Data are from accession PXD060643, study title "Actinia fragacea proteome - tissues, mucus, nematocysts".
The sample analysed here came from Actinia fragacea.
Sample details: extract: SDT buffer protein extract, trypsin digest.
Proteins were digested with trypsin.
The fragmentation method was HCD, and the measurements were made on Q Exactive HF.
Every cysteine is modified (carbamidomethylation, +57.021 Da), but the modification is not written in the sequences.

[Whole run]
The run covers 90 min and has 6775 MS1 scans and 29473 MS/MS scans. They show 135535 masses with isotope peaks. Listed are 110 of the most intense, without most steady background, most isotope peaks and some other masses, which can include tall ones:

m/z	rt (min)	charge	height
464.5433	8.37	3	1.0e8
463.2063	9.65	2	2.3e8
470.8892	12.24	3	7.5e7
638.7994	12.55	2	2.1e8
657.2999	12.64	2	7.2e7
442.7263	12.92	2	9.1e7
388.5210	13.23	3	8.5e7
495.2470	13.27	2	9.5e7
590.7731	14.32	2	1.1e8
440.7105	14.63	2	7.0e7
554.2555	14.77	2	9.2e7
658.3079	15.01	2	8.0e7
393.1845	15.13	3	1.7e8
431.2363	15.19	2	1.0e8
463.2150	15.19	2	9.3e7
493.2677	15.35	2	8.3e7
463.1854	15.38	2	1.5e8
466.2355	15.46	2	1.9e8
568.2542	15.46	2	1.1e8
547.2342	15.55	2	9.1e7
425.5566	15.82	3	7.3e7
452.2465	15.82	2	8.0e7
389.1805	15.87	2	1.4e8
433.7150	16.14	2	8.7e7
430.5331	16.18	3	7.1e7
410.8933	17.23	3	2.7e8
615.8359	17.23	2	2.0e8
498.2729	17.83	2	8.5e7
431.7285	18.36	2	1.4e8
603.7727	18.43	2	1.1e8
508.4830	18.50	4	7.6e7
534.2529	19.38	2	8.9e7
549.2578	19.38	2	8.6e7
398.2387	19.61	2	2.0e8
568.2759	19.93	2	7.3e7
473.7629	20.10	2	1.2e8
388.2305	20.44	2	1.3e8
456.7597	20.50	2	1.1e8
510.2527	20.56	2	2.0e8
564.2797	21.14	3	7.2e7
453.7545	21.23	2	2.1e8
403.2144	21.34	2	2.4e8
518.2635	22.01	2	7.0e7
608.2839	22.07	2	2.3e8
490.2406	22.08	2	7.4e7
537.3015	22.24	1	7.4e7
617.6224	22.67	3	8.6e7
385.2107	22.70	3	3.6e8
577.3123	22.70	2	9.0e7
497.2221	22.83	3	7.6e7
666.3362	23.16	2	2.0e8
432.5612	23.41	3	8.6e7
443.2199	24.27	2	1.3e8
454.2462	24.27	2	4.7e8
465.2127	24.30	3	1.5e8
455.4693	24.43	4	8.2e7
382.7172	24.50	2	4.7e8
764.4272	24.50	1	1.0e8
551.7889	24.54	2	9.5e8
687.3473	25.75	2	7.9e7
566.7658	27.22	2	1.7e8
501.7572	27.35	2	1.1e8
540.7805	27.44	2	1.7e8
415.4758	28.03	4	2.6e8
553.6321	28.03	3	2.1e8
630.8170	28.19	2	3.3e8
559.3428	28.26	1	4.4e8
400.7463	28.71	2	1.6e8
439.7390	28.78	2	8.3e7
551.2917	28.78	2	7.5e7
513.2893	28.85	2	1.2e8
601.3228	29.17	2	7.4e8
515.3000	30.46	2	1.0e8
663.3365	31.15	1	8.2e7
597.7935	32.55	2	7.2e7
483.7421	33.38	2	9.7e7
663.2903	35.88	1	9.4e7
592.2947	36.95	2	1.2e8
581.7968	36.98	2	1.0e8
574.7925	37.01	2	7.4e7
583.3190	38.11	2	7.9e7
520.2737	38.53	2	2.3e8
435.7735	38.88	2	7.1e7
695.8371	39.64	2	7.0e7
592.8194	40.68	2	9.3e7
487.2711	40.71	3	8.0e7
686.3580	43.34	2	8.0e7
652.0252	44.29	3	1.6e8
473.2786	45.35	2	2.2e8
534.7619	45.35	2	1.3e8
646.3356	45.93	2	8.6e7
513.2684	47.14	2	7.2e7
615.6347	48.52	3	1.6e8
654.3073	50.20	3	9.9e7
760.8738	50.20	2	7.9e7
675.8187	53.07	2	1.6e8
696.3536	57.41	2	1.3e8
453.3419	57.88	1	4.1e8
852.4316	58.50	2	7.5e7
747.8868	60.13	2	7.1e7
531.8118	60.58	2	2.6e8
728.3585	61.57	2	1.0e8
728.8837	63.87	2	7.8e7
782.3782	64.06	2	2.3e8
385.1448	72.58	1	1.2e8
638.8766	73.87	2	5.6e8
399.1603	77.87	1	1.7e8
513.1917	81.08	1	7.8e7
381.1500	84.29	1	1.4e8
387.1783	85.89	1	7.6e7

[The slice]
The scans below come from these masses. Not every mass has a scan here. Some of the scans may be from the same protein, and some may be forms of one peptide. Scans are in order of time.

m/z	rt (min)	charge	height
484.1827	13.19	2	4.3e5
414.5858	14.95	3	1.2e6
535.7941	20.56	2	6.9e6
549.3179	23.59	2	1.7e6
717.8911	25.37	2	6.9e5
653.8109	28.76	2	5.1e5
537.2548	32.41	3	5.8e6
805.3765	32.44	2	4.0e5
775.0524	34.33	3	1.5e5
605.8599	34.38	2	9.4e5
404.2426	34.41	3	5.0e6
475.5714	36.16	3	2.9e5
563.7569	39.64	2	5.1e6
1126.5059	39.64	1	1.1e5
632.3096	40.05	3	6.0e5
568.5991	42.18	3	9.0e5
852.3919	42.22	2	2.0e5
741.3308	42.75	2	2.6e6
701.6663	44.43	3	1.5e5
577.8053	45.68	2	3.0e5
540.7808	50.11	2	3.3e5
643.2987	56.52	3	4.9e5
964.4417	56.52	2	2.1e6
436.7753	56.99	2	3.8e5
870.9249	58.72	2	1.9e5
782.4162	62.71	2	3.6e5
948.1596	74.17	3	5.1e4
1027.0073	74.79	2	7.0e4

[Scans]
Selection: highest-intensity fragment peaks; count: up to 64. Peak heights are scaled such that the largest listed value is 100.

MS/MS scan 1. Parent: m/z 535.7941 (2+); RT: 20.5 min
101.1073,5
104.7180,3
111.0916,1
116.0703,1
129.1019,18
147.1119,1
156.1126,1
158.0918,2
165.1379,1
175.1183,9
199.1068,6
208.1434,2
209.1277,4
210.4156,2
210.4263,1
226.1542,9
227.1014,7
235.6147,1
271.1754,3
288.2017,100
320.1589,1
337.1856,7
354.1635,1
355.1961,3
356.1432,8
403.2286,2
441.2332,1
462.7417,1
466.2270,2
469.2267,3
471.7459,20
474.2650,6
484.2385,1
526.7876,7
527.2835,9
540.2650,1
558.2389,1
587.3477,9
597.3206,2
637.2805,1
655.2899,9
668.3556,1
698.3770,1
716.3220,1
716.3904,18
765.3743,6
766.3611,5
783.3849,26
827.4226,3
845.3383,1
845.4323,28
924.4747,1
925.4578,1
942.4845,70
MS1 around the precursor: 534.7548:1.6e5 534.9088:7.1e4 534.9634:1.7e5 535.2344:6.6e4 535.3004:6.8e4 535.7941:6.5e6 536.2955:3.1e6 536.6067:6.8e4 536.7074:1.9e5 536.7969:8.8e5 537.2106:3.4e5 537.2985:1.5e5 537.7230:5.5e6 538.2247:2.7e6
Ion assignments: a1 101.1073 | y1-NH3 158.0918 | y1 175.1183 | int. PE-CO 199.1068 | b2-H2O 208.1434 | b2-NH3 209.1277 | b2 226.1542 | int. PE 227.1014 | y2-NH3 271.1754 | y2 288.2017 | b3-H2O 337.1856 | b3 355.1961 | int. PEE 356.1432 | y3 403.2286 | y8-H2O^2+ 462.7417 | b4-H2O 466.2270 | int. PEEL 469.2267 | y8^2+ 471.7459 | y4 474.2650 | b4 484.2385 | precursor-H2O^2+ 526.7876 | precursor-NH3^2+ 527.2835 | int. PEELA 540.2650 | y5 587.3477 | b5 597.3206 | int. PEELAD 655.2899 | b6 668.3556 | y6-H2O 698.3770 | y6 716.3904 | b7-H2O 765.3743 | b7-NH3 766.3611 | b7 783.3849 | y7-H2O 827.4226 | y7 845.4323 | y8-H2O 924.4747 | y8-NH3 925.4578 | y8 942.4845
Likeliest peptide: KPEELADLR
ID confidence: very high
From: Neurocalcin homolog isoform X1 (LOC116305731, A0A6P8IWQ5, Actinia tenebrosa)

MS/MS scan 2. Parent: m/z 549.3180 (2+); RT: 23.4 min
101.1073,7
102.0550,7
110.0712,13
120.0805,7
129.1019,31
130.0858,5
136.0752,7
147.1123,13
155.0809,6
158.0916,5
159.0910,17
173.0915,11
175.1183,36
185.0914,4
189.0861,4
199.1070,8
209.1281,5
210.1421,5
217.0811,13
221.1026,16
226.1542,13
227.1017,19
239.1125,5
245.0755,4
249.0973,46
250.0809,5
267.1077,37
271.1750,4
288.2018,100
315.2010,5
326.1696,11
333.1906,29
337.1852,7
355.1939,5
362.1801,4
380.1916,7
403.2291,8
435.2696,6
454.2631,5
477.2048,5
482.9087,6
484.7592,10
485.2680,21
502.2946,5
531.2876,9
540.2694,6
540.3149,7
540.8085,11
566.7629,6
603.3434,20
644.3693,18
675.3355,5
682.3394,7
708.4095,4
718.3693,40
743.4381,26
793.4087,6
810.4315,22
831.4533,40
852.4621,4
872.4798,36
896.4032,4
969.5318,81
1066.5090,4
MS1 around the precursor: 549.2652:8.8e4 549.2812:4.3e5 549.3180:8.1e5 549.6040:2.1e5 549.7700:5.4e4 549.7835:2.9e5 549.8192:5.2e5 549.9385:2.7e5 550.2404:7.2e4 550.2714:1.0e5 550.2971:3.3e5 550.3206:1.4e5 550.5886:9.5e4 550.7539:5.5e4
Ion assignments: a1 101.1073 | imm(E) 102.0550 | y1-NH3 158.0916 | y1 175.1183 | int. PE-CO 199.1070 | b2-NH3 209.1281 | b2 226.1542 | int. PE 227.1017 | y2-NH3 271.1750 | y2 288.2018 | int. PEV 326.1696 | b3-H2O 337.1852 | b3 355.1939 | y3 403.2291 | b4 454.2631 | y8^2+ 485.2680 | y4 531.2876 | precursor-H2O^2+ 540.3149 | precursor-NH3^2+ 540.8085 | y5 644.3693 | int. PEVLQD 682.3394 | y6 743.4381 | b7-NH3 793.4087 | b7 810.4315 | y7 872.4798 | y8 969.5318
Likeliest peptide: KPEVLQDLR
ID confidence: very high
From: a variant or close relative of Neurocalcin homolog isoform X1 (LOC116305731, A0A6P8IWQ5, Actinia tenebrosa)

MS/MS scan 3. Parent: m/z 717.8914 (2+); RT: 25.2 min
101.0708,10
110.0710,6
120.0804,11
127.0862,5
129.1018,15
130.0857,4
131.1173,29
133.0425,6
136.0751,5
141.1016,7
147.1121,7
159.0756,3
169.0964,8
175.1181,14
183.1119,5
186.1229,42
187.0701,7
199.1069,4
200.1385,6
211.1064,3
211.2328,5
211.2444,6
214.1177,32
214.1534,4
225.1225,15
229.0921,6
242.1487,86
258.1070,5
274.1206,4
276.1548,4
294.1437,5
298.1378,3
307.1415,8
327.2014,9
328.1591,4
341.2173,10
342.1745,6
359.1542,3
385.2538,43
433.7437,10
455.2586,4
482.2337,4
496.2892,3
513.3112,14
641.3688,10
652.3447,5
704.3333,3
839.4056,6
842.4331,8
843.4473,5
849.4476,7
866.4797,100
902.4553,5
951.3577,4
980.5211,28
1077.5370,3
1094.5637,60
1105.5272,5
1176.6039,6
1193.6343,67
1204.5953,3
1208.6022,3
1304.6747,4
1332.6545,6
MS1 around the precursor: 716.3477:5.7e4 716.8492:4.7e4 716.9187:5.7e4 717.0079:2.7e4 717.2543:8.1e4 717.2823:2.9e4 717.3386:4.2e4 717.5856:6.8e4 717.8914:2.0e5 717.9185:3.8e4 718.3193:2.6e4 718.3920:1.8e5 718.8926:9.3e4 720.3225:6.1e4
Ion assignments: imm(Q) 101.0708 | y1 175.1181 | int. VN-CO 186.1229 | int. VN 214.1177 | a2 214.1534 | b2-NH3 225.1225 | int. NN 229.0921 | b2 242.1487 | int. VNN 328.1591 | b3 341.2173 | int. QVN 342.1745 | y3 385.2538 | y7^2+ 433.7437 | b4 455.2586 | int. PQQQ 482.2337 | y4-NH3 496.2892 | y4 513.3112 | y5 641.3688 | y7-NH3 849.4476 | y7 866.4797 | y8 980.5211 | y9-NH3 1077.5370 | y9 1094.5637 | y10-NH3 1176.6039 | y10 1193.6343 | y11-NH3 1304.6747
Likeliest peptide: IQVNNPQQQPLR
ID confidence: very high
From: AP-1 complex subunit gamma (LOC116289305, A0A6P8HHK9, Actinia tenebrosa)

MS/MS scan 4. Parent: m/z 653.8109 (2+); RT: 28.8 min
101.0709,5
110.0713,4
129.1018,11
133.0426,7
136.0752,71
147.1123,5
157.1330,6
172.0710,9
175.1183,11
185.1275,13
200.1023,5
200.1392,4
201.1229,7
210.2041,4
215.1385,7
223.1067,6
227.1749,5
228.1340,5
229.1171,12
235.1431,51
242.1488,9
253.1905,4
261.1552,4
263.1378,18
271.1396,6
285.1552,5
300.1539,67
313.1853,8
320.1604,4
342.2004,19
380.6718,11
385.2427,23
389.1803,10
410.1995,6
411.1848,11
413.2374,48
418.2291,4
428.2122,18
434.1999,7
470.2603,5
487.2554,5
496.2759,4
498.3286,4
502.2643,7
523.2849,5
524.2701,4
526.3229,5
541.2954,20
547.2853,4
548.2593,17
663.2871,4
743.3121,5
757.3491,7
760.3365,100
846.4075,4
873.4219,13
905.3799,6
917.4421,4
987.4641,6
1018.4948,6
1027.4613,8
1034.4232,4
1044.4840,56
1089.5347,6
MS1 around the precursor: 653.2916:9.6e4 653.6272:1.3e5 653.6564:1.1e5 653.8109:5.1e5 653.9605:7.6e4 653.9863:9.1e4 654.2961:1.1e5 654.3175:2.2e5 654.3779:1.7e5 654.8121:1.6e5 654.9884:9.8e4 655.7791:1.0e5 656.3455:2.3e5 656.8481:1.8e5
Ion assignments: imm(C(cam)) 133.0426 | imm(Y) 136.0752 | int. GN 172.0710 | y1 175.1183 | int. NL-CO 200.1392 | int. NL 228.1340 | a2 235.1431 | b2 263.1378 | int. VGN 271.1396 | int. GNL 285.1552 | b3 320.1604 | y6^2+ 380.6718 | y7-H2O^2+ 428.2122 | b4 434.1999 | b5 547.2853 | y4 548.2593 | y5 663.2871 | y6-NH3 743.3121 | y6 760.3365 | y8 987.4641 | y9-NH3 1027.4613 | y9 1044.4840
Likeliest peptide: YVGNLPDNCVR
ID confidence: very high
From: RNA-binding protein lark-like isoform X1 (LOC116299349, A0A6P8I5L5, Actinia tenebrosa)

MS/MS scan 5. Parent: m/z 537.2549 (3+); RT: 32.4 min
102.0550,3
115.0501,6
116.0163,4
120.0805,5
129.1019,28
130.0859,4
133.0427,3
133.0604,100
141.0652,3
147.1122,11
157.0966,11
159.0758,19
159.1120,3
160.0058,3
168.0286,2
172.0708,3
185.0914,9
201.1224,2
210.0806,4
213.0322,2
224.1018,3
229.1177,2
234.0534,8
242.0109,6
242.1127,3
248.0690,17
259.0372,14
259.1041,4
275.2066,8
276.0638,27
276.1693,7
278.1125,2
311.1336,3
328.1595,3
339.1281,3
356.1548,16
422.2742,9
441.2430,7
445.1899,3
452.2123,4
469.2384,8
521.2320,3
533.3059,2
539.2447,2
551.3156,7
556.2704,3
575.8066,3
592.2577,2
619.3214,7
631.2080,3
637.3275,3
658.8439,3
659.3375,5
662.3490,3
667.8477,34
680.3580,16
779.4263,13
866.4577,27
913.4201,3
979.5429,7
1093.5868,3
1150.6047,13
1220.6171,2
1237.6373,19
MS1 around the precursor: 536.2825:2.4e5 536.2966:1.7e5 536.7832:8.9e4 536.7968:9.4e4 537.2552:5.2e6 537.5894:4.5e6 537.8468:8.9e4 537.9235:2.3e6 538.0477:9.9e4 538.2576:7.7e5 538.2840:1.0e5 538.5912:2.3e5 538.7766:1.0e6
Ion assignments: imm(E) 102.0550 | imm(F) 120.0805 | y1-H2O 129.1019 | y1-NH3 130.0859 | imm(C(cam)) 133.0427 | y1 147.1122 | int. PS-CO 157.0966 | int. GN 172.0708 | int. PS 185.0914 | int. LS 201.1224 | int. PSG-H2O 224.1018 | int. VE 229.1177 | int. PSG 242.1127 | a2 248.0690 | int. SGN 259.1041 | y2 275.2066 | b2 276.0638 | int. FK 276.1693 | int. PSGN 356.1548 | y3 422.2742 | int. SVEE 445.1899 | int. PSGNL 469.2384 | y4-H2O 533.3059 | y4 551.3156 | int. PSGNLS 556.2704 | y10^2+ 575.8066 | y11^2+ 619.3214 | b6 631.2080 | y12-H2O^2+ 658.8439 | y12-NH3^2+ 659.3375 | y5-H2O 662.3490 | y12^2+ 667.8477 | y5 680.3580 | y6 779.4263 | y7 866.4577 | y8 979.5429 | y9 1093.5868 | y10 1150.6047 | y11-NH3 1220.6171 | y11 1237.6373
Likeliest peptide: DCPSGNLSVEEFKK
ID confidence: very high
From: Neurocalcin homolog isoform X1 (LOC116305731, A0A6P8IWQ5, Actinia tenebrosa)

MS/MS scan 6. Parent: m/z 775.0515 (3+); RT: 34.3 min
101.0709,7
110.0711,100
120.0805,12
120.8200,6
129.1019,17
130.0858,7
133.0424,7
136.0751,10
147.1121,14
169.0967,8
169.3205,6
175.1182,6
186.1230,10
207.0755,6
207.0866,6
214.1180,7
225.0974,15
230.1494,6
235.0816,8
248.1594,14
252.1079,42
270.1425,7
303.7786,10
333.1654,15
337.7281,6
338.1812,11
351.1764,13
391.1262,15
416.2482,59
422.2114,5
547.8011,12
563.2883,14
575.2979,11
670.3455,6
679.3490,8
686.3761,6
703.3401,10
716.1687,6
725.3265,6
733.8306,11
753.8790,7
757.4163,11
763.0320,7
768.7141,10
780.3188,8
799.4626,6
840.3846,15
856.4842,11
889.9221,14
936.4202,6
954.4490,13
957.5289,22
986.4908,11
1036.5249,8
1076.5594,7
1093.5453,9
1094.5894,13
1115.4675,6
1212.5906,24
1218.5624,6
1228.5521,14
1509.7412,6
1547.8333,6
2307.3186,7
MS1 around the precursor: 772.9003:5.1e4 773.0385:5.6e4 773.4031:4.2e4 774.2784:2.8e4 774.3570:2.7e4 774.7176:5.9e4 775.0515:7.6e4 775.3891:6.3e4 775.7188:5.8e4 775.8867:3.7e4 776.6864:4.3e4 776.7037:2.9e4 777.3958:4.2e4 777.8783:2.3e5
Ion assignments: imm(Q) 101.0709 | imm(H) 110.0711 | imm(F) 120.0805 | y1-H2O 129.1019 | y1-NH3 130.0858 | y1 147.1121 | int. PA 169.0967 | int. NV-CO 186.1230 | int. NV 214.1180 | y2-H2O 230.1494 | b2-NH3 235.0816 | y2 248.1594 | b2 252.1079 | int. PAT 270.1425 | b3-H2O 333.1654 | int. HTV 338.1812 | b3 351.1764 | y4 416.2482 | b4 422.2114 | y10^2+ 547.8011 | b13-NH3^2+ 725.3265 | b13^2+ 733.8306 | y7 757.4163 | precursor-H2O^3+ 768.7141 | b7 780.3188 | b15^2+ 840.3846 | y8 856.4842 | b16^2+ 889.9221 | y9 957.5289 | y18^2+ 986.4908 | y10 1094.5894 | b10 1115.4675 | b11 1228.5521
Likeliest peptide: HNVANEDSFTLHTVNVQPATK at M+1
ID confidence: very high
From: Uncharacterized protein LOC116298962 (LOC116298962, A0A6P8I4C0, Actinia tenebrosa)

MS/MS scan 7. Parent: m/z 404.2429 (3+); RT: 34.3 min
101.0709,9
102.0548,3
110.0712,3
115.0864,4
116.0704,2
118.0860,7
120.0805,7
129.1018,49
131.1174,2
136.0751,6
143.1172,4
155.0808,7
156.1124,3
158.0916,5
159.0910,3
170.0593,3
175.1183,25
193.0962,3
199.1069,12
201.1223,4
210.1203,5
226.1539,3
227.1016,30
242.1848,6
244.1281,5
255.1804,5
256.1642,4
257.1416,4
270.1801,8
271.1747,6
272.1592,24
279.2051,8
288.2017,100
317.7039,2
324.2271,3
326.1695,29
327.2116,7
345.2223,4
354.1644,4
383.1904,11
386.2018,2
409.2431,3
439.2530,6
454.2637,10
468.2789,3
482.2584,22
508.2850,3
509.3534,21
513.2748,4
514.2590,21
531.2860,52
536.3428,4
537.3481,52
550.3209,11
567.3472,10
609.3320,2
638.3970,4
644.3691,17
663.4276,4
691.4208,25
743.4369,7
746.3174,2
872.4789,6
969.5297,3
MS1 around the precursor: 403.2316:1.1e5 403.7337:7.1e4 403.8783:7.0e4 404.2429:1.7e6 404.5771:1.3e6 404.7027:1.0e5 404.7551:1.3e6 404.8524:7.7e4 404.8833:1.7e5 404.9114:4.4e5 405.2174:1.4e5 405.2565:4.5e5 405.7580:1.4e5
Against scan 2, the neutral mass is about 113.09 Da heavier. The peaks in common include that scan's y1, y2, y4, y5, y6, y7 and y8. Moved by the same mass: that scan's b3 to 468.2789 (b4 here), b4 to 567.3472 (b5 here).
Ion assignments: imm(Q) 101.0709 | imm(E) 102.0548 | y1-NH3 158.0916 | y1 175.1183 | b2 242.1848 | y4-H2O^2+ 257.1416 | y2-NH3 271.1747 | y2 288.2017 | int. PEV 326.1695 | y3-NH3 386.2018 | int. PEVL 439.2530 | int. KPEV 454.2637 | b4 468.2789 | y4-H2O 513.2748 | y4-NH3 514.2590 | y4 531.2860 | b5-NH3 550.3209 | b5 567.3472 | y5 644.3691 | y6 743.4369 | y7 872.4789 | y8 969.5297
Likeliest peptide: LKPEVLQDLR
ID confidence: very high
From: a variant or close relative of Neurocalcin homolog isoform X1 (LOC116305731, A0A6P8IWQ5, Actinia tenebrosa)

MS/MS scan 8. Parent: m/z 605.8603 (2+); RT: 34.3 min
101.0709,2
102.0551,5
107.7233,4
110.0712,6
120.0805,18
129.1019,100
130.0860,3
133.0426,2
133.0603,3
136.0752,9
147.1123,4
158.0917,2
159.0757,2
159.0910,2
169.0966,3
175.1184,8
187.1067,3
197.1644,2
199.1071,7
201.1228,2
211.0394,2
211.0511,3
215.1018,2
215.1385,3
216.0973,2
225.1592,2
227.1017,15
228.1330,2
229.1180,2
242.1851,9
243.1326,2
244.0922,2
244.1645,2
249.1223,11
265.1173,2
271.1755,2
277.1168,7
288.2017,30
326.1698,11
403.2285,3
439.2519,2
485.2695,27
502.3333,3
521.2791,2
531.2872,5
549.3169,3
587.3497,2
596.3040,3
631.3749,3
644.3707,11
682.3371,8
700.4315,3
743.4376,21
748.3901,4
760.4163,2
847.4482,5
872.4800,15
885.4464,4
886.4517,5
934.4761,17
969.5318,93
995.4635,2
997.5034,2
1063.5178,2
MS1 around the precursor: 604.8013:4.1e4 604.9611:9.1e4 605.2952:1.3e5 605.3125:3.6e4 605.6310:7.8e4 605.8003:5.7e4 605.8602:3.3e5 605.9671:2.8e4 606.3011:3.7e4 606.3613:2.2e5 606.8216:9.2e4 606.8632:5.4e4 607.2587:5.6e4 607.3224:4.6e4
The same neutral mass as scan 7, in a different charge state and at about the same time. Recurring here: scan 7's b2, y1, y2, y4, y5, y6, y7 and y8.
Ion assignments: imm(Q) 101.0709 | imm(E) 102.0551 | y1-NH3 158.0917 | y1 175.1184 | int. PE-CO 199.1071 | int. EV-CO 201.1228 | int. QD-CO 216.0973 | b2-NH3 225.1592 | int. PE 227.1017 | int. EV 229.1180 | b2 242.1851 | int. QD 244.0922 | y2-NH3 271.1755 | y2 288.2017 | int. PEV 326.1698 | y3 403.2285 | int. PEVL 439.2519 | y8^2+ 485.2695 | y4 531.2872 | y9^2+ 549.3169 | y5 644.3707 | int. PEVLQD 682.3371 | y6 743.4376 | y7 872.4800 | y8 969.5318
Likeliest peptide: LKPEVLQDLR
ID confidence: very high
From: a variant or close relative of Neurocalcin homolog isoform X1 (LOC116305731, A0A6P8IWQ5, Actinia tenebrosa)

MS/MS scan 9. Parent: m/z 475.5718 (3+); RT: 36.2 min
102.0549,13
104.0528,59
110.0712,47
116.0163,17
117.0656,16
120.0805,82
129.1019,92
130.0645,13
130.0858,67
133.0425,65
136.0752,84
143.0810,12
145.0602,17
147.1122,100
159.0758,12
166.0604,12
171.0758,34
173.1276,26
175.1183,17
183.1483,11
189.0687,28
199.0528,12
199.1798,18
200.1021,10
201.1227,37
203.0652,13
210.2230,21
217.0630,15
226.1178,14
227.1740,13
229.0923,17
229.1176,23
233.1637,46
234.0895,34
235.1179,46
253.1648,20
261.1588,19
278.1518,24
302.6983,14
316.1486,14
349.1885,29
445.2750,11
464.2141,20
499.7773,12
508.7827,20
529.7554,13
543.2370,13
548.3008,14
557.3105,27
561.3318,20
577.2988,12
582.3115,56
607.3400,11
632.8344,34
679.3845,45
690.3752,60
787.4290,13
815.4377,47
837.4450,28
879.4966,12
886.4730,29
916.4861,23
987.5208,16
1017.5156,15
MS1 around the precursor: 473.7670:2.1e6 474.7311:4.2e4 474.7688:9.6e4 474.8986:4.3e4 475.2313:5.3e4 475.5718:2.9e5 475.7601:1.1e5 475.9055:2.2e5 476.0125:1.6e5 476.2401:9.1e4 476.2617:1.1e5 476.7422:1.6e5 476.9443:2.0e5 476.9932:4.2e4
Ion assignments: imm(M) 104.0528 | y1-H2O 129.1019 | y1-NH3 130.0858 | a1 133.0425 | imm(Y) 136.0752 | y1 147.1122 | a2 234.0895 | y2 278.1518 | y3 349.1885 | y4 464.2141 | b9-H2O^2+ 529.7554 | y5 577.2988 | y10^2+ 582.3115 | y11^2+ 632.8344 | y6 690.3752 | y7 787.4290
Likeliest peptide: CTGYRPILDAMK
ID confidence: very high
From: Xanthine dehydrogenase/oxidase-like (LOC116298401, A0A6P8ICI0, Actinia tenebrosa)

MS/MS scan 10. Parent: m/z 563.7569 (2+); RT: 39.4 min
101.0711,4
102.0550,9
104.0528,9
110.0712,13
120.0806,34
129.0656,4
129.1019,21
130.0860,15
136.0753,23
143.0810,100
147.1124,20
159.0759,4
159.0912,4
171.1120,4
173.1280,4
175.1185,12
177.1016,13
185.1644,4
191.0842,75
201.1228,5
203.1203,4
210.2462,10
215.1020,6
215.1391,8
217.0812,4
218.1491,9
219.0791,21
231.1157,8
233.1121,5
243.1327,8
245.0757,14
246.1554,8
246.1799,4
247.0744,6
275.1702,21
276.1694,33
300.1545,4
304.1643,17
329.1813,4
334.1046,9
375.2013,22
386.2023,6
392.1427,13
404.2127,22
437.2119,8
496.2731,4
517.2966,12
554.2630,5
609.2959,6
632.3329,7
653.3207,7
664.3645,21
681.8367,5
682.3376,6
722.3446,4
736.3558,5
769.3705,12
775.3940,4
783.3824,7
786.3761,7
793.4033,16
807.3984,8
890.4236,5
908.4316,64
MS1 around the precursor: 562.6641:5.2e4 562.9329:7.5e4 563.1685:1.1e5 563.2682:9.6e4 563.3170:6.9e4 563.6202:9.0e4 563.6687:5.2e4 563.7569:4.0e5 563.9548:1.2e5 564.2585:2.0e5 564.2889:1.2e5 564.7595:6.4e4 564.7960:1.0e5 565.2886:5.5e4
Ion assignments: int. GA-CO 101.0711 | imm(E) 102.0550 | imm(M) 104.0528 | imm(F) 120.0806 | int. GA 129.0656 | y1-H2O 129.1019 | y1-NH3 130.0860 | y1 147.1124 | a2 191.0842 | y2-NH3 201.1228 | int. IE-CO 215.1391 | int. DE-CO 217.0812 | y2 218.1491 | b2 219.0791 | int. IE 243.1327 | int. DE 245.0757 | int. MD 247.0744 | y3 275.1702 | int. IEG 300.1545 | b3 334.1046 | y4-H2O 386.2023 | int. DEF 392.1427 | y4 404.2127 | y5 517.2966 | y6 664.3645 | y7-H2O 775.3940 | y7 793.4033 | y8-H2O 890.4236 | y8 908.4316
Likeliest peptide: SMDEFIEGAK
ID confidence: very high
From: Neurocalcin homolog isoform X1 (LOC116305731, A0A6P8IWQ5, Actinia tenebrosa)

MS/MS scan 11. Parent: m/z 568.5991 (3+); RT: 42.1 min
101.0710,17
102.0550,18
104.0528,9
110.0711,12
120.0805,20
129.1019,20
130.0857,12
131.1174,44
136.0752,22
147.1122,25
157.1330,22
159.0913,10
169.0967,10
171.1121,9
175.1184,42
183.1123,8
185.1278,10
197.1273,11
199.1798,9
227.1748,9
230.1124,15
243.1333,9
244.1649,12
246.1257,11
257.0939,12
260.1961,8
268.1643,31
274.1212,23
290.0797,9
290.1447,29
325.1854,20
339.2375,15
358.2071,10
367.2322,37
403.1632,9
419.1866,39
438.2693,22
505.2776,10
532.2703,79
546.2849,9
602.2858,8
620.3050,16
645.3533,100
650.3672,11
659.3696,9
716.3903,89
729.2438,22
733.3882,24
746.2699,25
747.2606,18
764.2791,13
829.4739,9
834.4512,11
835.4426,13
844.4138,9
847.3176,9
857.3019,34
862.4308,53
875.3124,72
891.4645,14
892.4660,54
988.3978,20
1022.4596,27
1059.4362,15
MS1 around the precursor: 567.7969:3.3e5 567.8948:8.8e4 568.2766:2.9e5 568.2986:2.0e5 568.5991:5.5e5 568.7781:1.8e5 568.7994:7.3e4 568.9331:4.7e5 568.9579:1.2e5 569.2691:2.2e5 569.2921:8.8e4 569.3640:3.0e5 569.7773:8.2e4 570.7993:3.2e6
Ion assignments: imm(Q) 101.0710 | a1 102.0550 | imm(H) 110.0711 | imm(Y) 136.0752 | int. IA-CO 157.1330 | y1 175.1184 | int. IA 185.1278 | int. LL-CO 199.1798 | int. LL 227.1748 | int. LE 243.1333 | y2 290.1447 | y3 419.1866 | y4 532.2703 | y5 645.3533 | y6 716.3903 | b6-H2O 729.2438 | b6 747.2606 | y7 829.4739 | a7 847.3176 | b7-H2O 857.3019 | b7 875.3124 | b8 988.3978 | b9 1059.4362
Likeliest peptide: EYDHSDQIALLEDR
ID confidence: very high
From: Tropomyosin-1-like (LOC116307355, A0A6P8J928, Actinia tenebrosa)

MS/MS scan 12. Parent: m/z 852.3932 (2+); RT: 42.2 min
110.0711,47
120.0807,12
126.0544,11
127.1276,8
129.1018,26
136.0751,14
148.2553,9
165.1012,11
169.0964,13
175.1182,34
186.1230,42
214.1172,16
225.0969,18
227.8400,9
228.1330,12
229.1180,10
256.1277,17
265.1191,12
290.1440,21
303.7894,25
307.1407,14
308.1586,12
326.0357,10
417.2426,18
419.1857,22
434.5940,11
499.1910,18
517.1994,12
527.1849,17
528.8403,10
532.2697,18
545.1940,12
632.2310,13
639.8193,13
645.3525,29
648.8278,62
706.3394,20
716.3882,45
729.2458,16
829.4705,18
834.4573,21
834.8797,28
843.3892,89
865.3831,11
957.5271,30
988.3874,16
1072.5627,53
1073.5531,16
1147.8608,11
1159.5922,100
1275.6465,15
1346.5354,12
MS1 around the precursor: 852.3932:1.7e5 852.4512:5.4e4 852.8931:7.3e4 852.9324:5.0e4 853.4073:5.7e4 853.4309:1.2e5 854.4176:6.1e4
The same neutral mass as scan 11, in a different charge state and at about the same time. Shared peaks include scan 11's b8, y1, y2, y3, y4, y5, y6 and y7.
Ion assignments: imm(H) 110.0711 | imm(Y) 136.0751 | y1 175.1182 | int. HS 225.0969 | a2 265.1191 | y2 290.1440 | y3 419.1857 | a4 517.1994 | b4-H2O 527.1849 | y4 532.2697 | b4 545.1940 | b5 632.2310 | y11-H2O^2+ 639.8193 | y5 645.3525 | y11^2+ 648.8278 | y12^2+ 706.3394 | y6 716.3882 | b6-H2O 729.2458 | y7 829.4705 | precursor-H2O^2+ 843.3892 | y8 957.5271 | b8 988.3874 | y9 1072.5627 | y10 1159.5922
Likeliest peptide: EYDHSDQIALLEDR
ID confidence: very high
From: Tropomyosin-1-like (LOC116307355, A0A6P8J928, Actinia tenebrosa)

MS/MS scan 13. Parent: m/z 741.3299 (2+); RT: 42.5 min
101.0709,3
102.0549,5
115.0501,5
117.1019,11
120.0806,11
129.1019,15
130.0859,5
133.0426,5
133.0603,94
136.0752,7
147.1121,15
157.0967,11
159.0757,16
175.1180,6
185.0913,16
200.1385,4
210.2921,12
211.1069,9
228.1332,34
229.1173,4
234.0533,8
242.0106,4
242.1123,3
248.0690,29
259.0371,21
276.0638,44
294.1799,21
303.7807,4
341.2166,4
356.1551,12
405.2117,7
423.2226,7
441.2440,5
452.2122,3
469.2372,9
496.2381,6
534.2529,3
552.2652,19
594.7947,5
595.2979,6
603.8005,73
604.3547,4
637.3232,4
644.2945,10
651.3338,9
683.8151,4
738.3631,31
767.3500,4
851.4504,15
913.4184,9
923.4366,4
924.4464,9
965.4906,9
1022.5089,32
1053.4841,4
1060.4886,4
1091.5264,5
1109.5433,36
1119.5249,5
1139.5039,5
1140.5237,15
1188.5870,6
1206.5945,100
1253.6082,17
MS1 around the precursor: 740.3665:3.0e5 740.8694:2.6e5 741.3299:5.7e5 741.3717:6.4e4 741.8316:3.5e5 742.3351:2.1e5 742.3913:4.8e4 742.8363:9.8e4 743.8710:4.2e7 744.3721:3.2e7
Relative to scan 5, the neutral mass is about 128.10 Da lighter. Recurring here: scan 5's b2 and y1. Shifted by that mass: that scan's y3 to 294.1799 (y2 here), y4 to 423.2226 (y3 here), y5 to 552.2652 (y4 here), y6 to 651.3338 (y5 here), y7 to 738.3631 (y6 here).
Ion assignments: imm(E) 102.0549 | imm(F) 120.0806 | y1-H2O 129.1019 | y1-NH3 130.0859 | imm(C(cam)) 133.0426 | y1 147.1121 | int. PS-CO 157.0967 | int. PS 185.0913 | int. NL-CO 200.1385 | int. VE-H2O 211.1069 | int. NL 228.1332 | int. VE 229.1173 | int. PSG 242.1123 | a2 248.0690 | b2 276.0638 | y2 294.1799 | int. PSGN 356.1551 | y3-H2O 405.2117 | y3 423.2226 | int. PSGNL 469.2372 | y4-H2O 534.2529 | y4 552.2652 | y11-H2O^2+ 594.7947 | y11-H2O^2+ 13C 595.2979 | y11^2+ 603.8005 | y5 651.3338 | y12^2+ 683.8151 | y6 738.3631 | y7 851.4504 | y8 965.4906 | y9 1022.5089 | y10-H2O 1091.5264 | y10 1109.5433 | y11-H2O 1188.5870 | y11 1206.5945
Likeliest peptide: DCPSGNLSVEEFK
ID confidence: very high
From: Neurocalcin homolog isoform X1 (LOC116305731, A0A6P8IWQ5, Actinia tenebrosa)

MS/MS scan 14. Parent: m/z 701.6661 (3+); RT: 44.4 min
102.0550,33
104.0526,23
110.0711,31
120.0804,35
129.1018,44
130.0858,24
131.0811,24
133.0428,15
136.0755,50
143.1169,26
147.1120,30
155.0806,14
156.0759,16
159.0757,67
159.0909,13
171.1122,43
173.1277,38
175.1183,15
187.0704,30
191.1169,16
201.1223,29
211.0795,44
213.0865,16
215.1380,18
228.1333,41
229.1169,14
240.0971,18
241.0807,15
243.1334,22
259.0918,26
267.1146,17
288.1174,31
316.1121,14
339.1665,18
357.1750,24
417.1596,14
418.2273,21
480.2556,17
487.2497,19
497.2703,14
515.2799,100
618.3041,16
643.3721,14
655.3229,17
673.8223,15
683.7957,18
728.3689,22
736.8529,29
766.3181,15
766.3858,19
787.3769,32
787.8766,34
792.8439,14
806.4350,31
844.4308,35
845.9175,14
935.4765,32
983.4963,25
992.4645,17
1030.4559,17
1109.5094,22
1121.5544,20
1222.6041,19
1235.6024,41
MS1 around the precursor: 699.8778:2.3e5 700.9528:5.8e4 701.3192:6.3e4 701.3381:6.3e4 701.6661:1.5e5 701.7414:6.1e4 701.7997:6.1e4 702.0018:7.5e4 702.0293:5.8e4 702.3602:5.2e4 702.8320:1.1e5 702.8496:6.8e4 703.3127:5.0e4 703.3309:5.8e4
Ion assignments: imm(E) 102.0550 | y1-H2O 129.1018 | y1-NH3 130.0858 | a2 131.0811 | imm(Y) 136.0755 | y1 147.1120 | b2 159.0757 | imm(W) 159.0909 | b3 288.1174 | int. GEE 316.1121 | b4 417.1596 | y4 418.2273 | y5-H2O 497.2703 | y5 515.2799 | y6 643.3721 | y11^2+ 655.3229 | y12^2+ 736.8529 | y13^2+ 787.3769 | y13^2+ 13C 787.8766 | y7 806.4350 | y8 935.4765 | y17-H2O^2+ 992.4645 | y9 1121.5544 | y10 1222.6041
Likeliest peptide: TGEELTYSTWEYKPPSSK
ID confidence: very high
From: Xanthine dehydrogenase/oxidase-like (LOC116298401, A0A6P8ICI0, Actinia tenebrosa)

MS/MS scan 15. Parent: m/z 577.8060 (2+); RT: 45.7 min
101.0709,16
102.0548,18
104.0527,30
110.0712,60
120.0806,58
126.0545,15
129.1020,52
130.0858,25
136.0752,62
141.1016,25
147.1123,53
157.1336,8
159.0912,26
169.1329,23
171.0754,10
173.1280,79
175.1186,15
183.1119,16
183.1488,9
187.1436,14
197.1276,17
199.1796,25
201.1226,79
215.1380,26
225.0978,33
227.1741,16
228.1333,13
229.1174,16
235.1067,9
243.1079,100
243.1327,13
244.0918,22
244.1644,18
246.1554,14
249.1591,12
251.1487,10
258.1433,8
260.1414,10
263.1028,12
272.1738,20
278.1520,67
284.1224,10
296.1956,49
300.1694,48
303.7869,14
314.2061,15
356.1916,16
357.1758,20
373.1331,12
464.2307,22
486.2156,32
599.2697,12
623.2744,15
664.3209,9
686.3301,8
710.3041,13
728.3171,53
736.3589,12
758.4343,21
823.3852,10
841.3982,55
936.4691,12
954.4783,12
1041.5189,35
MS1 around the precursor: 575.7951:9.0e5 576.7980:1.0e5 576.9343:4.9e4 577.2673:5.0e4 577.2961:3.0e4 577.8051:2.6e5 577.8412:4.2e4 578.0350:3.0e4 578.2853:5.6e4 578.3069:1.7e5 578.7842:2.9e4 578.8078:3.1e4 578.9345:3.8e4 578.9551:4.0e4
Ion assignments: imm(E) 102.0548 | imm(H) 110.0712 | a2 173.1280 | b2-H2O 183.1119 | b2 201.1226 | y2-H2O 225.0978 | y2 243.1079 | b3-H2O 296.1956 | b3 314.2061 | y3 356.1916 | int. LEN 357.1758 | int. ENE 373.1331 | int. LENE 486.2156 | y5 599.2697 | y6-H2O 710.3041 | y6 728.3171 | y7-H2O 823.3852 | y7 841.3982 | y8-H2O 936.4691 | y8 954.4783 | y9 1041.5189
Likeliest peptide: ISILENEIHS
ID confidence: very high
From: Tropomyosin-1-like (LOC116307355, A0A6P8J928, Actinia tenebrosa)

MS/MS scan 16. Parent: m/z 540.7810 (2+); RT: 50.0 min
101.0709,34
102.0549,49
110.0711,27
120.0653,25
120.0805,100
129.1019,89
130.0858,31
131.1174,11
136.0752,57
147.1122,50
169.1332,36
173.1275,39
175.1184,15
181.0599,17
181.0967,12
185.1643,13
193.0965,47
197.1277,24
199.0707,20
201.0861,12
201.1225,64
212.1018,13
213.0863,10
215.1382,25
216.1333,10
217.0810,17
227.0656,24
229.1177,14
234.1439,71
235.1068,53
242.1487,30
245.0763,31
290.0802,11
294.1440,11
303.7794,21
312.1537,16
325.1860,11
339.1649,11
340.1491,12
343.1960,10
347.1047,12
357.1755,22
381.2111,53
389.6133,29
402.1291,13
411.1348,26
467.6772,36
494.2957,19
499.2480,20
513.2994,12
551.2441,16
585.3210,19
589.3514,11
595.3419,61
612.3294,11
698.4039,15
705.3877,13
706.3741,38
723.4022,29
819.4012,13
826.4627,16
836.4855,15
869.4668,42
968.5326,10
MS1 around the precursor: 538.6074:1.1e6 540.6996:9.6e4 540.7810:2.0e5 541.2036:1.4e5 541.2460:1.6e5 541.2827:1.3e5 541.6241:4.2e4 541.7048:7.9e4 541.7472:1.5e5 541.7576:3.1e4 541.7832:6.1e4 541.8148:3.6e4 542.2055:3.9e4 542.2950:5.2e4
Ion assignments: imm(Q) 101.0709 | a1 102.0549 | imm(F) 120.0805 | y1-H2O 129.1019 | y1-NH3 130.0858 | y1 147.1122 | y2-H2O 216.1333 | a2 217.0810 | b2-H2O 227.0656 | y2 234.1439 | b2 245.0763 | int. LQT-H2O 325.1860 | b3-H2O 340.1491 | int. LQT 343.1960 | int. DLQ 357.1755 | y3 381.2111 | y4 494.2957 | y5 595.3419 | y6-H2O 705.3877 | y6-NH3 706.3741 | y6 723.4022 | y7 836.4855
Likeliest peptide: EDLQTLFSK
ID confidence: very high
From: RNA-binding protein lark-like isoform X1 (LOC116299349, A0A6P8I5L5, Actinia tenebrosa)

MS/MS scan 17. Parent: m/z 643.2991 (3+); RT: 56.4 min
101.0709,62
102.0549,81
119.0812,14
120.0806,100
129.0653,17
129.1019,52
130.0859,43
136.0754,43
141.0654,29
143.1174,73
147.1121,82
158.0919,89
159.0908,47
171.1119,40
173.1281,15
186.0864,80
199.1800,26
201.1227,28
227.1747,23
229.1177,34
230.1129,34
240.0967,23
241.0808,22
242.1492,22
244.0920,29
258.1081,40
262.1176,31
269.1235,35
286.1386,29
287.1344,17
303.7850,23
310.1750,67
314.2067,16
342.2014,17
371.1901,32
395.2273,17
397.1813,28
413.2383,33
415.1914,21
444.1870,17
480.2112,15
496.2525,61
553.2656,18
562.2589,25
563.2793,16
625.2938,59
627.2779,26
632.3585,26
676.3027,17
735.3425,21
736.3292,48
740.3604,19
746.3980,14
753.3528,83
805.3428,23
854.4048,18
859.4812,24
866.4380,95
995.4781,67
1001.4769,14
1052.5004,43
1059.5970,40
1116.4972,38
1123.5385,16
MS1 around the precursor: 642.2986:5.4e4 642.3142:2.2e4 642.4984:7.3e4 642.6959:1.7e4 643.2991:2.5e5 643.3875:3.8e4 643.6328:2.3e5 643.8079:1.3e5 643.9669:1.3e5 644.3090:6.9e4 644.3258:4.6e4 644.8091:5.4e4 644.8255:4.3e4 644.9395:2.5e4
Ion assignments: imm(Q) 101.0709 | imm(E) 102.0549 | imm(F) 120.0806 | y1-H2O 129.1019 | y1-NH3 130.0859 | imm(Y) 136.0754 | y1 147.1121 | a2 158.0919 | imm(W) 159.0908 | b2 186.0864 | int. TQ 230.1129 | int. EQ-H2O 240.0967 | int. LQ 242.1492 | int. NE 244.0920 | int. EQ 258.1081 | int. FN 262.1176 | b3-H2O 269.1235 | b3 287.1344 | y2 310.1750 | int. QEL 371.1901 | b4-H2O 397.1813 | b4 415.1914 | int. QEW 444.1870 | y3 496.2525 | y8-H2O^2+ 553.2656 | b5 562.2589 | y4 625.2938 | b6 676.3027 | y5-H2O 735.3425 | y5-NH3 736.3292 | y5 753.3528 | b7 805.3428 | y6 866.4380 | y7 995.4781 | y8 1123.5385
Likeliest peptide: NATQFNEQELQEWYK
ID confidence: very high
From: Neurocalcin homolog isoform X1 (LOC116305731, A0A6P8IWQ5, Actinia tenebrosa)

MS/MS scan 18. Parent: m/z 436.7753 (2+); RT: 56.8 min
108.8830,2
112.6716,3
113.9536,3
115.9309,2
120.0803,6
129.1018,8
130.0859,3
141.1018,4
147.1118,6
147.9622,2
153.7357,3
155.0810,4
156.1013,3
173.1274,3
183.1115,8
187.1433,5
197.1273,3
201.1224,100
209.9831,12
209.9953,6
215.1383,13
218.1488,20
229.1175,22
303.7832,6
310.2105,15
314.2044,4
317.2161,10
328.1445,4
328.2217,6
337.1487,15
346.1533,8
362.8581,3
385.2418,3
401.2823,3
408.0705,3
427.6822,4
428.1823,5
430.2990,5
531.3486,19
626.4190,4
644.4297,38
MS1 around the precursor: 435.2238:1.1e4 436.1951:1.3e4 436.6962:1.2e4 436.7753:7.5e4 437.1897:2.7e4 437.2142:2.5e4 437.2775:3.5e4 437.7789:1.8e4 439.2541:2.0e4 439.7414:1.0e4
Ion assignments: y1-H2O 129.1018 | y1-NH3 130.0859 | y1 147.1118 | int. LT-CO 187.1433 | int. LT-H2O 197.1273 | a2 201.1224 | int. LT 215.1383 | y2 218.1488 | b2 229.1175 | int. LLT-H2O 310.2105 | a3 314.2044 | y3 317.2161 | int. LLT 328.2217 | int. TLVA 385.2418 | y4 430.2990 | y5 531.3486 | y6-H2O 626.4190 | y6 644.4297
Likeliest peptide: DLLTLVAK
ID confidence: very high
From: Xanthine dehydrogenase/oxidase-like (LOC116298401, A0A6P8ICI0, Actinia tenebrosa)

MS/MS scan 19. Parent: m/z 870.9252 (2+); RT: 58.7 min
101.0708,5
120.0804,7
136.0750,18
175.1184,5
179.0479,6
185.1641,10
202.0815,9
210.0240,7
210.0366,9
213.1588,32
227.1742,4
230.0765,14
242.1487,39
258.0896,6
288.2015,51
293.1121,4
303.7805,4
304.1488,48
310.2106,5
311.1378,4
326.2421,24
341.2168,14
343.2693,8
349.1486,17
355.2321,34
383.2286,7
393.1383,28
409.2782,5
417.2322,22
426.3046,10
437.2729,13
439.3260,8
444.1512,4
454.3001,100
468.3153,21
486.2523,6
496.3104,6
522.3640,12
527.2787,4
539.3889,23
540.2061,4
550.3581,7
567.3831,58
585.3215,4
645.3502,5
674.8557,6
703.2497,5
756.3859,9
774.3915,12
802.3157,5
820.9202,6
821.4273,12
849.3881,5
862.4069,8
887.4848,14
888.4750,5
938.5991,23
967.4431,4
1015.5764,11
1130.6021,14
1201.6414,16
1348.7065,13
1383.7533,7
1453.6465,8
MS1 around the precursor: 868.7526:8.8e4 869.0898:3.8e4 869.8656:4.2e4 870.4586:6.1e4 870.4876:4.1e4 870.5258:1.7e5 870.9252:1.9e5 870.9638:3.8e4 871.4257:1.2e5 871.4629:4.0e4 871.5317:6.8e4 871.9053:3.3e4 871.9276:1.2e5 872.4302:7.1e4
Ion assignments: imm(F) 120.0804 | imm(Y) 136.0750 | y1 175.1184 | a2 202.0815 | b2 230.0765 | y2 288.2015 | b3 393.1383 | int. DK[+14.0157]VE 486.2523 | b4 540.2061 | y5 645.3502 | y11^2+ 674.8557 | y12^2+ 756.3859 | y6 774.3915 | precursor-NH3^2+ 862.4069 | b8 967.4431 | y8 1015.5764 | y9 1130.6021 | y10 1201.6414 | y11 1348.7065 | b12 1453.6465
Likeliest peptide: NDYFADK[+14.0157]VEELDLR
ID confidence: low
Next best: NDYFAD[+14.0157]KVEELDLR (very low); NDYFADKVE[+14.0157]ELDLR (very low)
From: Tropomyosin-1-like (LOC116307355, A0A6P8J928, Actinia tenebrosa), if the peptide is right

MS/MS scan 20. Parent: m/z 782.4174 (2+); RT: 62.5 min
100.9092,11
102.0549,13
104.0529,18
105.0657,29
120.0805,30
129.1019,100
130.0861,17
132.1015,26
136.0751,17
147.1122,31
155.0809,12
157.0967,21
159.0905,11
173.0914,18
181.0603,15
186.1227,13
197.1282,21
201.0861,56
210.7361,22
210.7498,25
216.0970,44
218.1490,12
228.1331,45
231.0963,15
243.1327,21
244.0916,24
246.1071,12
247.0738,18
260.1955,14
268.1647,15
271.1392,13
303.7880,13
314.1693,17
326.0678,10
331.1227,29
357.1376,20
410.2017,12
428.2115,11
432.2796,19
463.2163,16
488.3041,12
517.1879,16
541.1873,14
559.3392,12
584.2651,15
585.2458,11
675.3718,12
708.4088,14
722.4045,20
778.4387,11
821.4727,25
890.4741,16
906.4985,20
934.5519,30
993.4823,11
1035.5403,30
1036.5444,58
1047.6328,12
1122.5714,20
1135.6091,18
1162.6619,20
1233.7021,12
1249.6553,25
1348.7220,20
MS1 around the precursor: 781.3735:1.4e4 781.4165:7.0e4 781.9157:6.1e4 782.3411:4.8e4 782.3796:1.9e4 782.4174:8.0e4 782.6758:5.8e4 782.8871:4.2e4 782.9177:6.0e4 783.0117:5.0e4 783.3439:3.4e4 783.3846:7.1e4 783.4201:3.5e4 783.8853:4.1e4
Ion assignments: imm(E) 102.0549 | y1-H2O 129.1019 | y1-NH3 130.0861 | imm(Y) 136.0751 | y1 147.1122 | b2 216.0970 | y2 260.1955 | b3 331.1227 | int. VYAE 463.2163 | y4 488.3041 | b5 517.1879 | y5 559.3392 | y6 722.4045 | y7 821.4727 | y8 934.5519 | y9 1047.6328 | y10 1162.6619 | y11 1233.7021 | y12 1348.7220
Likeliest peptide: SQDADIIVYAEVIK
ID confidence: very high
From: Uncharacterized protein LOC116298962 (LOC116298962, A0A6P8I4C0, Actinia tenebrosa)

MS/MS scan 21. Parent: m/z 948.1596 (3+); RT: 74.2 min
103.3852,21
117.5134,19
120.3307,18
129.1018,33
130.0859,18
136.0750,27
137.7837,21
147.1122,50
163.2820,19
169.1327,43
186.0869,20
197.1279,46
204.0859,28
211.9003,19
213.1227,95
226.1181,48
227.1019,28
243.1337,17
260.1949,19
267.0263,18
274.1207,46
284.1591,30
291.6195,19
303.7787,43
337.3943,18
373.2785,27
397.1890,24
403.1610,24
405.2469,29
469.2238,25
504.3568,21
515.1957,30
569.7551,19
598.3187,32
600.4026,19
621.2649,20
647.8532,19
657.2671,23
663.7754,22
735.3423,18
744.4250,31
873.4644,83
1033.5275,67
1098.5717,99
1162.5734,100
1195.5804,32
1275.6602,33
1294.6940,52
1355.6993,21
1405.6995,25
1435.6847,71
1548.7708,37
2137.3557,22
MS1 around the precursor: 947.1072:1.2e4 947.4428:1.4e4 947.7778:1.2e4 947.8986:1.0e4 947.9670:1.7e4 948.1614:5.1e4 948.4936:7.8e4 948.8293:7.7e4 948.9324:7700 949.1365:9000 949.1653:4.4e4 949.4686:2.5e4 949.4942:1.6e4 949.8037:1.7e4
Ion assignments: y1-H2O 129.1018 | y1-NH3 130.0859 | imm(Y) 136.0750 | y1 147.1122 | int. PV-CO 169.1327 | int. PV 197.1279 | int. PQ 226.1181 | int. PE 227.1019 | int. EI 243.1337 | y2 260.1949 | int. IC 274.1207 | y3 373.2785 | int. CLE 403.1610 | b3 405.2469 | int. PEIE 469.2238 | b10^2+ 598.3187 | y5 600.4026 | b11^2+ 647.8532 | b6 744.4250 | b7 873.4644 | y9 1033.5275 | b9 1098.5717 | y10 1162.5734 | y11 1275.6602 | b11 1294.6940 | y12 1435.6847 | y13 1548.7708
Likeliest peptide: KLYPEIEPQPVICLESDACNLLIK
ID confidence: very high
From: Late endosomal/lysosomal adaptor and MAPK and MTOR activator 5 (LOC116289328, A0A6P8HA96, Actinia tenebrosa)

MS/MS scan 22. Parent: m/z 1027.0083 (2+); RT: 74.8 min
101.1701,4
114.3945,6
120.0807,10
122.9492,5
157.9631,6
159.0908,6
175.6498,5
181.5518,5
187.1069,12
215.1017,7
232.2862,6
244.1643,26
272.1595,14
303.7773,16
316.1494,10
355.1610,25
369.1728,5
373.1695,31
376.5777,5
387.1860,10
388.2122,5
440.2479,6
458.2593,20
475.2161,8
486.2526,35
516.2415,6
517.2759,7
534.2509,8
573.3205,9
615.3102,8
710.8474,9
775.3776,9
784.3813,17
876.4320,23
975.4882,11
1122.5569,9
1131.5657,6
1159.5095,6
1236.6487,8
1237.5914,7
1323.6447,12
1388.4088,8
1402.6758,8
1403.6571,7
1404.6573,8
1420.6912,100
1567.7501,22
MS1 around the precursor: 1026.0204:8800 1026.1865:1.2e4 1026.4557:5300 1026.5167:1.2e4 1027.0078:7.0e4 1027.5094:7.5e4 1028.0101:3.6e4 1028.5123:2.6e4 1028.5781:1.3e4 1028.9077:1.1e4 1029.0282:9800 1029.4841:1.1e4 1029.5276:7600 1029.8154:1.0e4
Ion assignments: imm(F) 120.0807 | a2 187.1069 | b2 215.1017 | y2 244.1643 | int. TGL 272.1595 | b3 316.1494 | b4-H2O 355.1610 | b4 373.1695 | a5 458.2593 | b5 486.2526 | y5 573.3205 | b6-H2O 615.3102 | y13^2+ 710.8474 | y7 775.3776 | y14^2+ 784.3813 | y8 876.4320 | y9 975.4882 | y10 1122.5569 | y12 1323.6447 | y13-H2O 1402.6758 | y13-NH3 1403.6571 | y13-NH3 13C 1404.6573 | y13 1420.6912 | y14 1567.7501
Likeliest peptide: DVTGLFPSNFVTSDLSEPK
ID confidence: very high
From: Signal transducing adapter molecule 1-like (LOC116298874, A0A6P8ICA8, Actinia tenebrosa)

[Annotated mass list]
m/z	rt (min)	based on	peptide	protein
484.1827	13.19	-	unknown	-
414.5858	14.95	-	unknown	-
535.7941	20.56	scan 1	KPEELADLR	Neurocalcin homolog isoform X1 (A0A6P8IWQ5)
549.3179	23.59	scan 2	KPEVLQDLR	a variant or close relative of Neurocalcin homolog isoform X1 (A0A6P8IWQ5)
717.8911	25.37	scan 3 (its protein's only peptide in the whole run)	IQVNNPQQQPLR	AP-1 complex subunit gamma (A0A6P8HHK9) (rests on one peptide)
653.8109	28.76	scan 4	YVGNLPDNCVR	RNA-binding protein lark-like isoform X1 (A0A6P8I5L5)
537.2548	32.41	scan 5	DCPSGNLSVEEFKK	Neurocalcin homolog isoform X1 (A0A6P8IWQ5)
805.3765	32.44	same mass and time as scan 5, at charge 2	DCPSGNLSVEEFKK	Neurocalcin homolog isoform X1 (A0A6P8IWQ5)
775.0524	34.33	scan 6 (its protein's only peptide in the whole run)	HNVANEDSFTLHTVNVQPATK at M+1	Uncharacterized protein LOC116298962 (A0A6P8I4C0) (rests on one peptide)
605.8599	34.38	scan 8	LKPEVLQDLR	a variant or close relative of Neurocalcin homolog isoform X1 (A0A6P8IWQ5)
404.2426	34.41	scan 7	LKPEVLQDLR	a variant or close relative of Neurocalcin homolog isoform X1 (A0A6P8IWQ5)
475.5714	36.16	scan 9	CTGYRPILDAMK	Xanthine dehydrogenase/oxidase-like (A0A6P8ICI0)
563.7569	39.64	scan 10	SMDEFIEGAK	Neurocalcin homolog isoform X1 (A0A6P8IWQ5)
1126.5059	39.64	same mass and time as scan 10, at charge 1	SMDEFIEGAK	Neurocalcin homolog isoform X1 (A0A6P8IWQ5)
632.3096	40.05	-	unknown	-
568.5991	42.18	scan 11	EYDHSDQIALLEDR	Tropomyosin-1-like (A0A6P8J928)
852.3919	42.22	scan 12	EYDHSDQIALLEDR	Tropomyosin-1-like (A0A6P8J928)
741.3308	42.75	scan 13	DCPSGNLSVEEFK	Neurocalcin homolog isoform X1 (A0A6P8IWQ5)
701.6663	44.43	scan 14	TGEELTYSTWEYKPPSSK	Xanthine dehydrogenase/oxidase-like (A0A6P8ICI0)
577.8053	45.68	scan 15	ISILENEIHS	Tropomyosin-1-like (A0A6P8J928)
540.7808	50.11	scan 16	EDLQTLFSK	RNA-binding protein lark-like isoform X1 (A0A6P8I5L5)
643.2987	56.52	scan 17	NATQFNEQELQEWYK	Neurocalcin homolog isoform X1 (A0A6P8IWQ5)
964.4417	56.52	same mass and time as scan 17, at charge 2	NATQFNEQELQEWYK	Neurocalcin homolog isoform X1 (A0A6P8IWQ5)
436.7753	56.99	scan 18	DLLTLVAK	Xanthine dehydrogenase/oxidase-like (A0A6P8ICI0)
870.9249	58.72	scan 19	NDYFADK[+14.0157]VEELDLR (only a guess)	Tropomyosin-1-like (A0A6P8J928), if the peptide is right
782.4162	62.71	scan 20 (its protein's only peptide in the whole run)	SQDADIIVYAEVIK	Uncharacterized protein LOC116298962 (A0A6P8I4C0) (rests on one peptide)
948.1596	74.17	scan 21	KLYPEIEPQPVICLESDACNLLIK	Late endosomal/lysosomal adaptor and MAPK and MTOR activator 5 (A0A6P8HA96)
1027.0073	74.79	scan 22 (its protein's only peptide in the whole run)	DVTGLFPSNFVTSDLSEPK	Signal transducing adapter molecule 1-like (A0A6P8ICA8) (rests on one peptide)

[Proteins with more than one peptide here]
- Scans 1, 2, 5, 7, 8, 10, 13 and 17: 7 peptides of Neurocalcin homolog isoform X1 (LOC116305731, A0A6P8IWQ5, Actinia tenebrosa) or of its close relatives.
- Scans 4 and 16: 2 peptides of RNA-binding protein lark-like isoform X1 (LOC116299349, A0A6P8I5L5, Actinia tenebrosa). These scans cover residues 60-79 of its 241 residues.
- Scans 6 and 20: 2 peptides of Uncharacterized protein LOC116298962 (LOC116298962, A0A6P8I4C0, Actinia tenebrosa). These scans cover residues 41-54 and 192-212 of its 274 residues.
- Scans 9, 14 and 18: 3 peptides of Xanthine dehydrogenase/oxidase-like (LOC116298401, A0A6P8ICI0, Actinia tenebrosa). These scans cover residues 202-213, 259-266 and 1207-1224 of its 1307 residues.
- Scans 11, 12 and 15: 2 peptides of Tropomyosin-1-like (LOC116307355, A0A6P8J928, Actinia tenebrosa). These scans cover residues 92-105 and 148-157 of its 244 residues. Scan 19 may belong here too.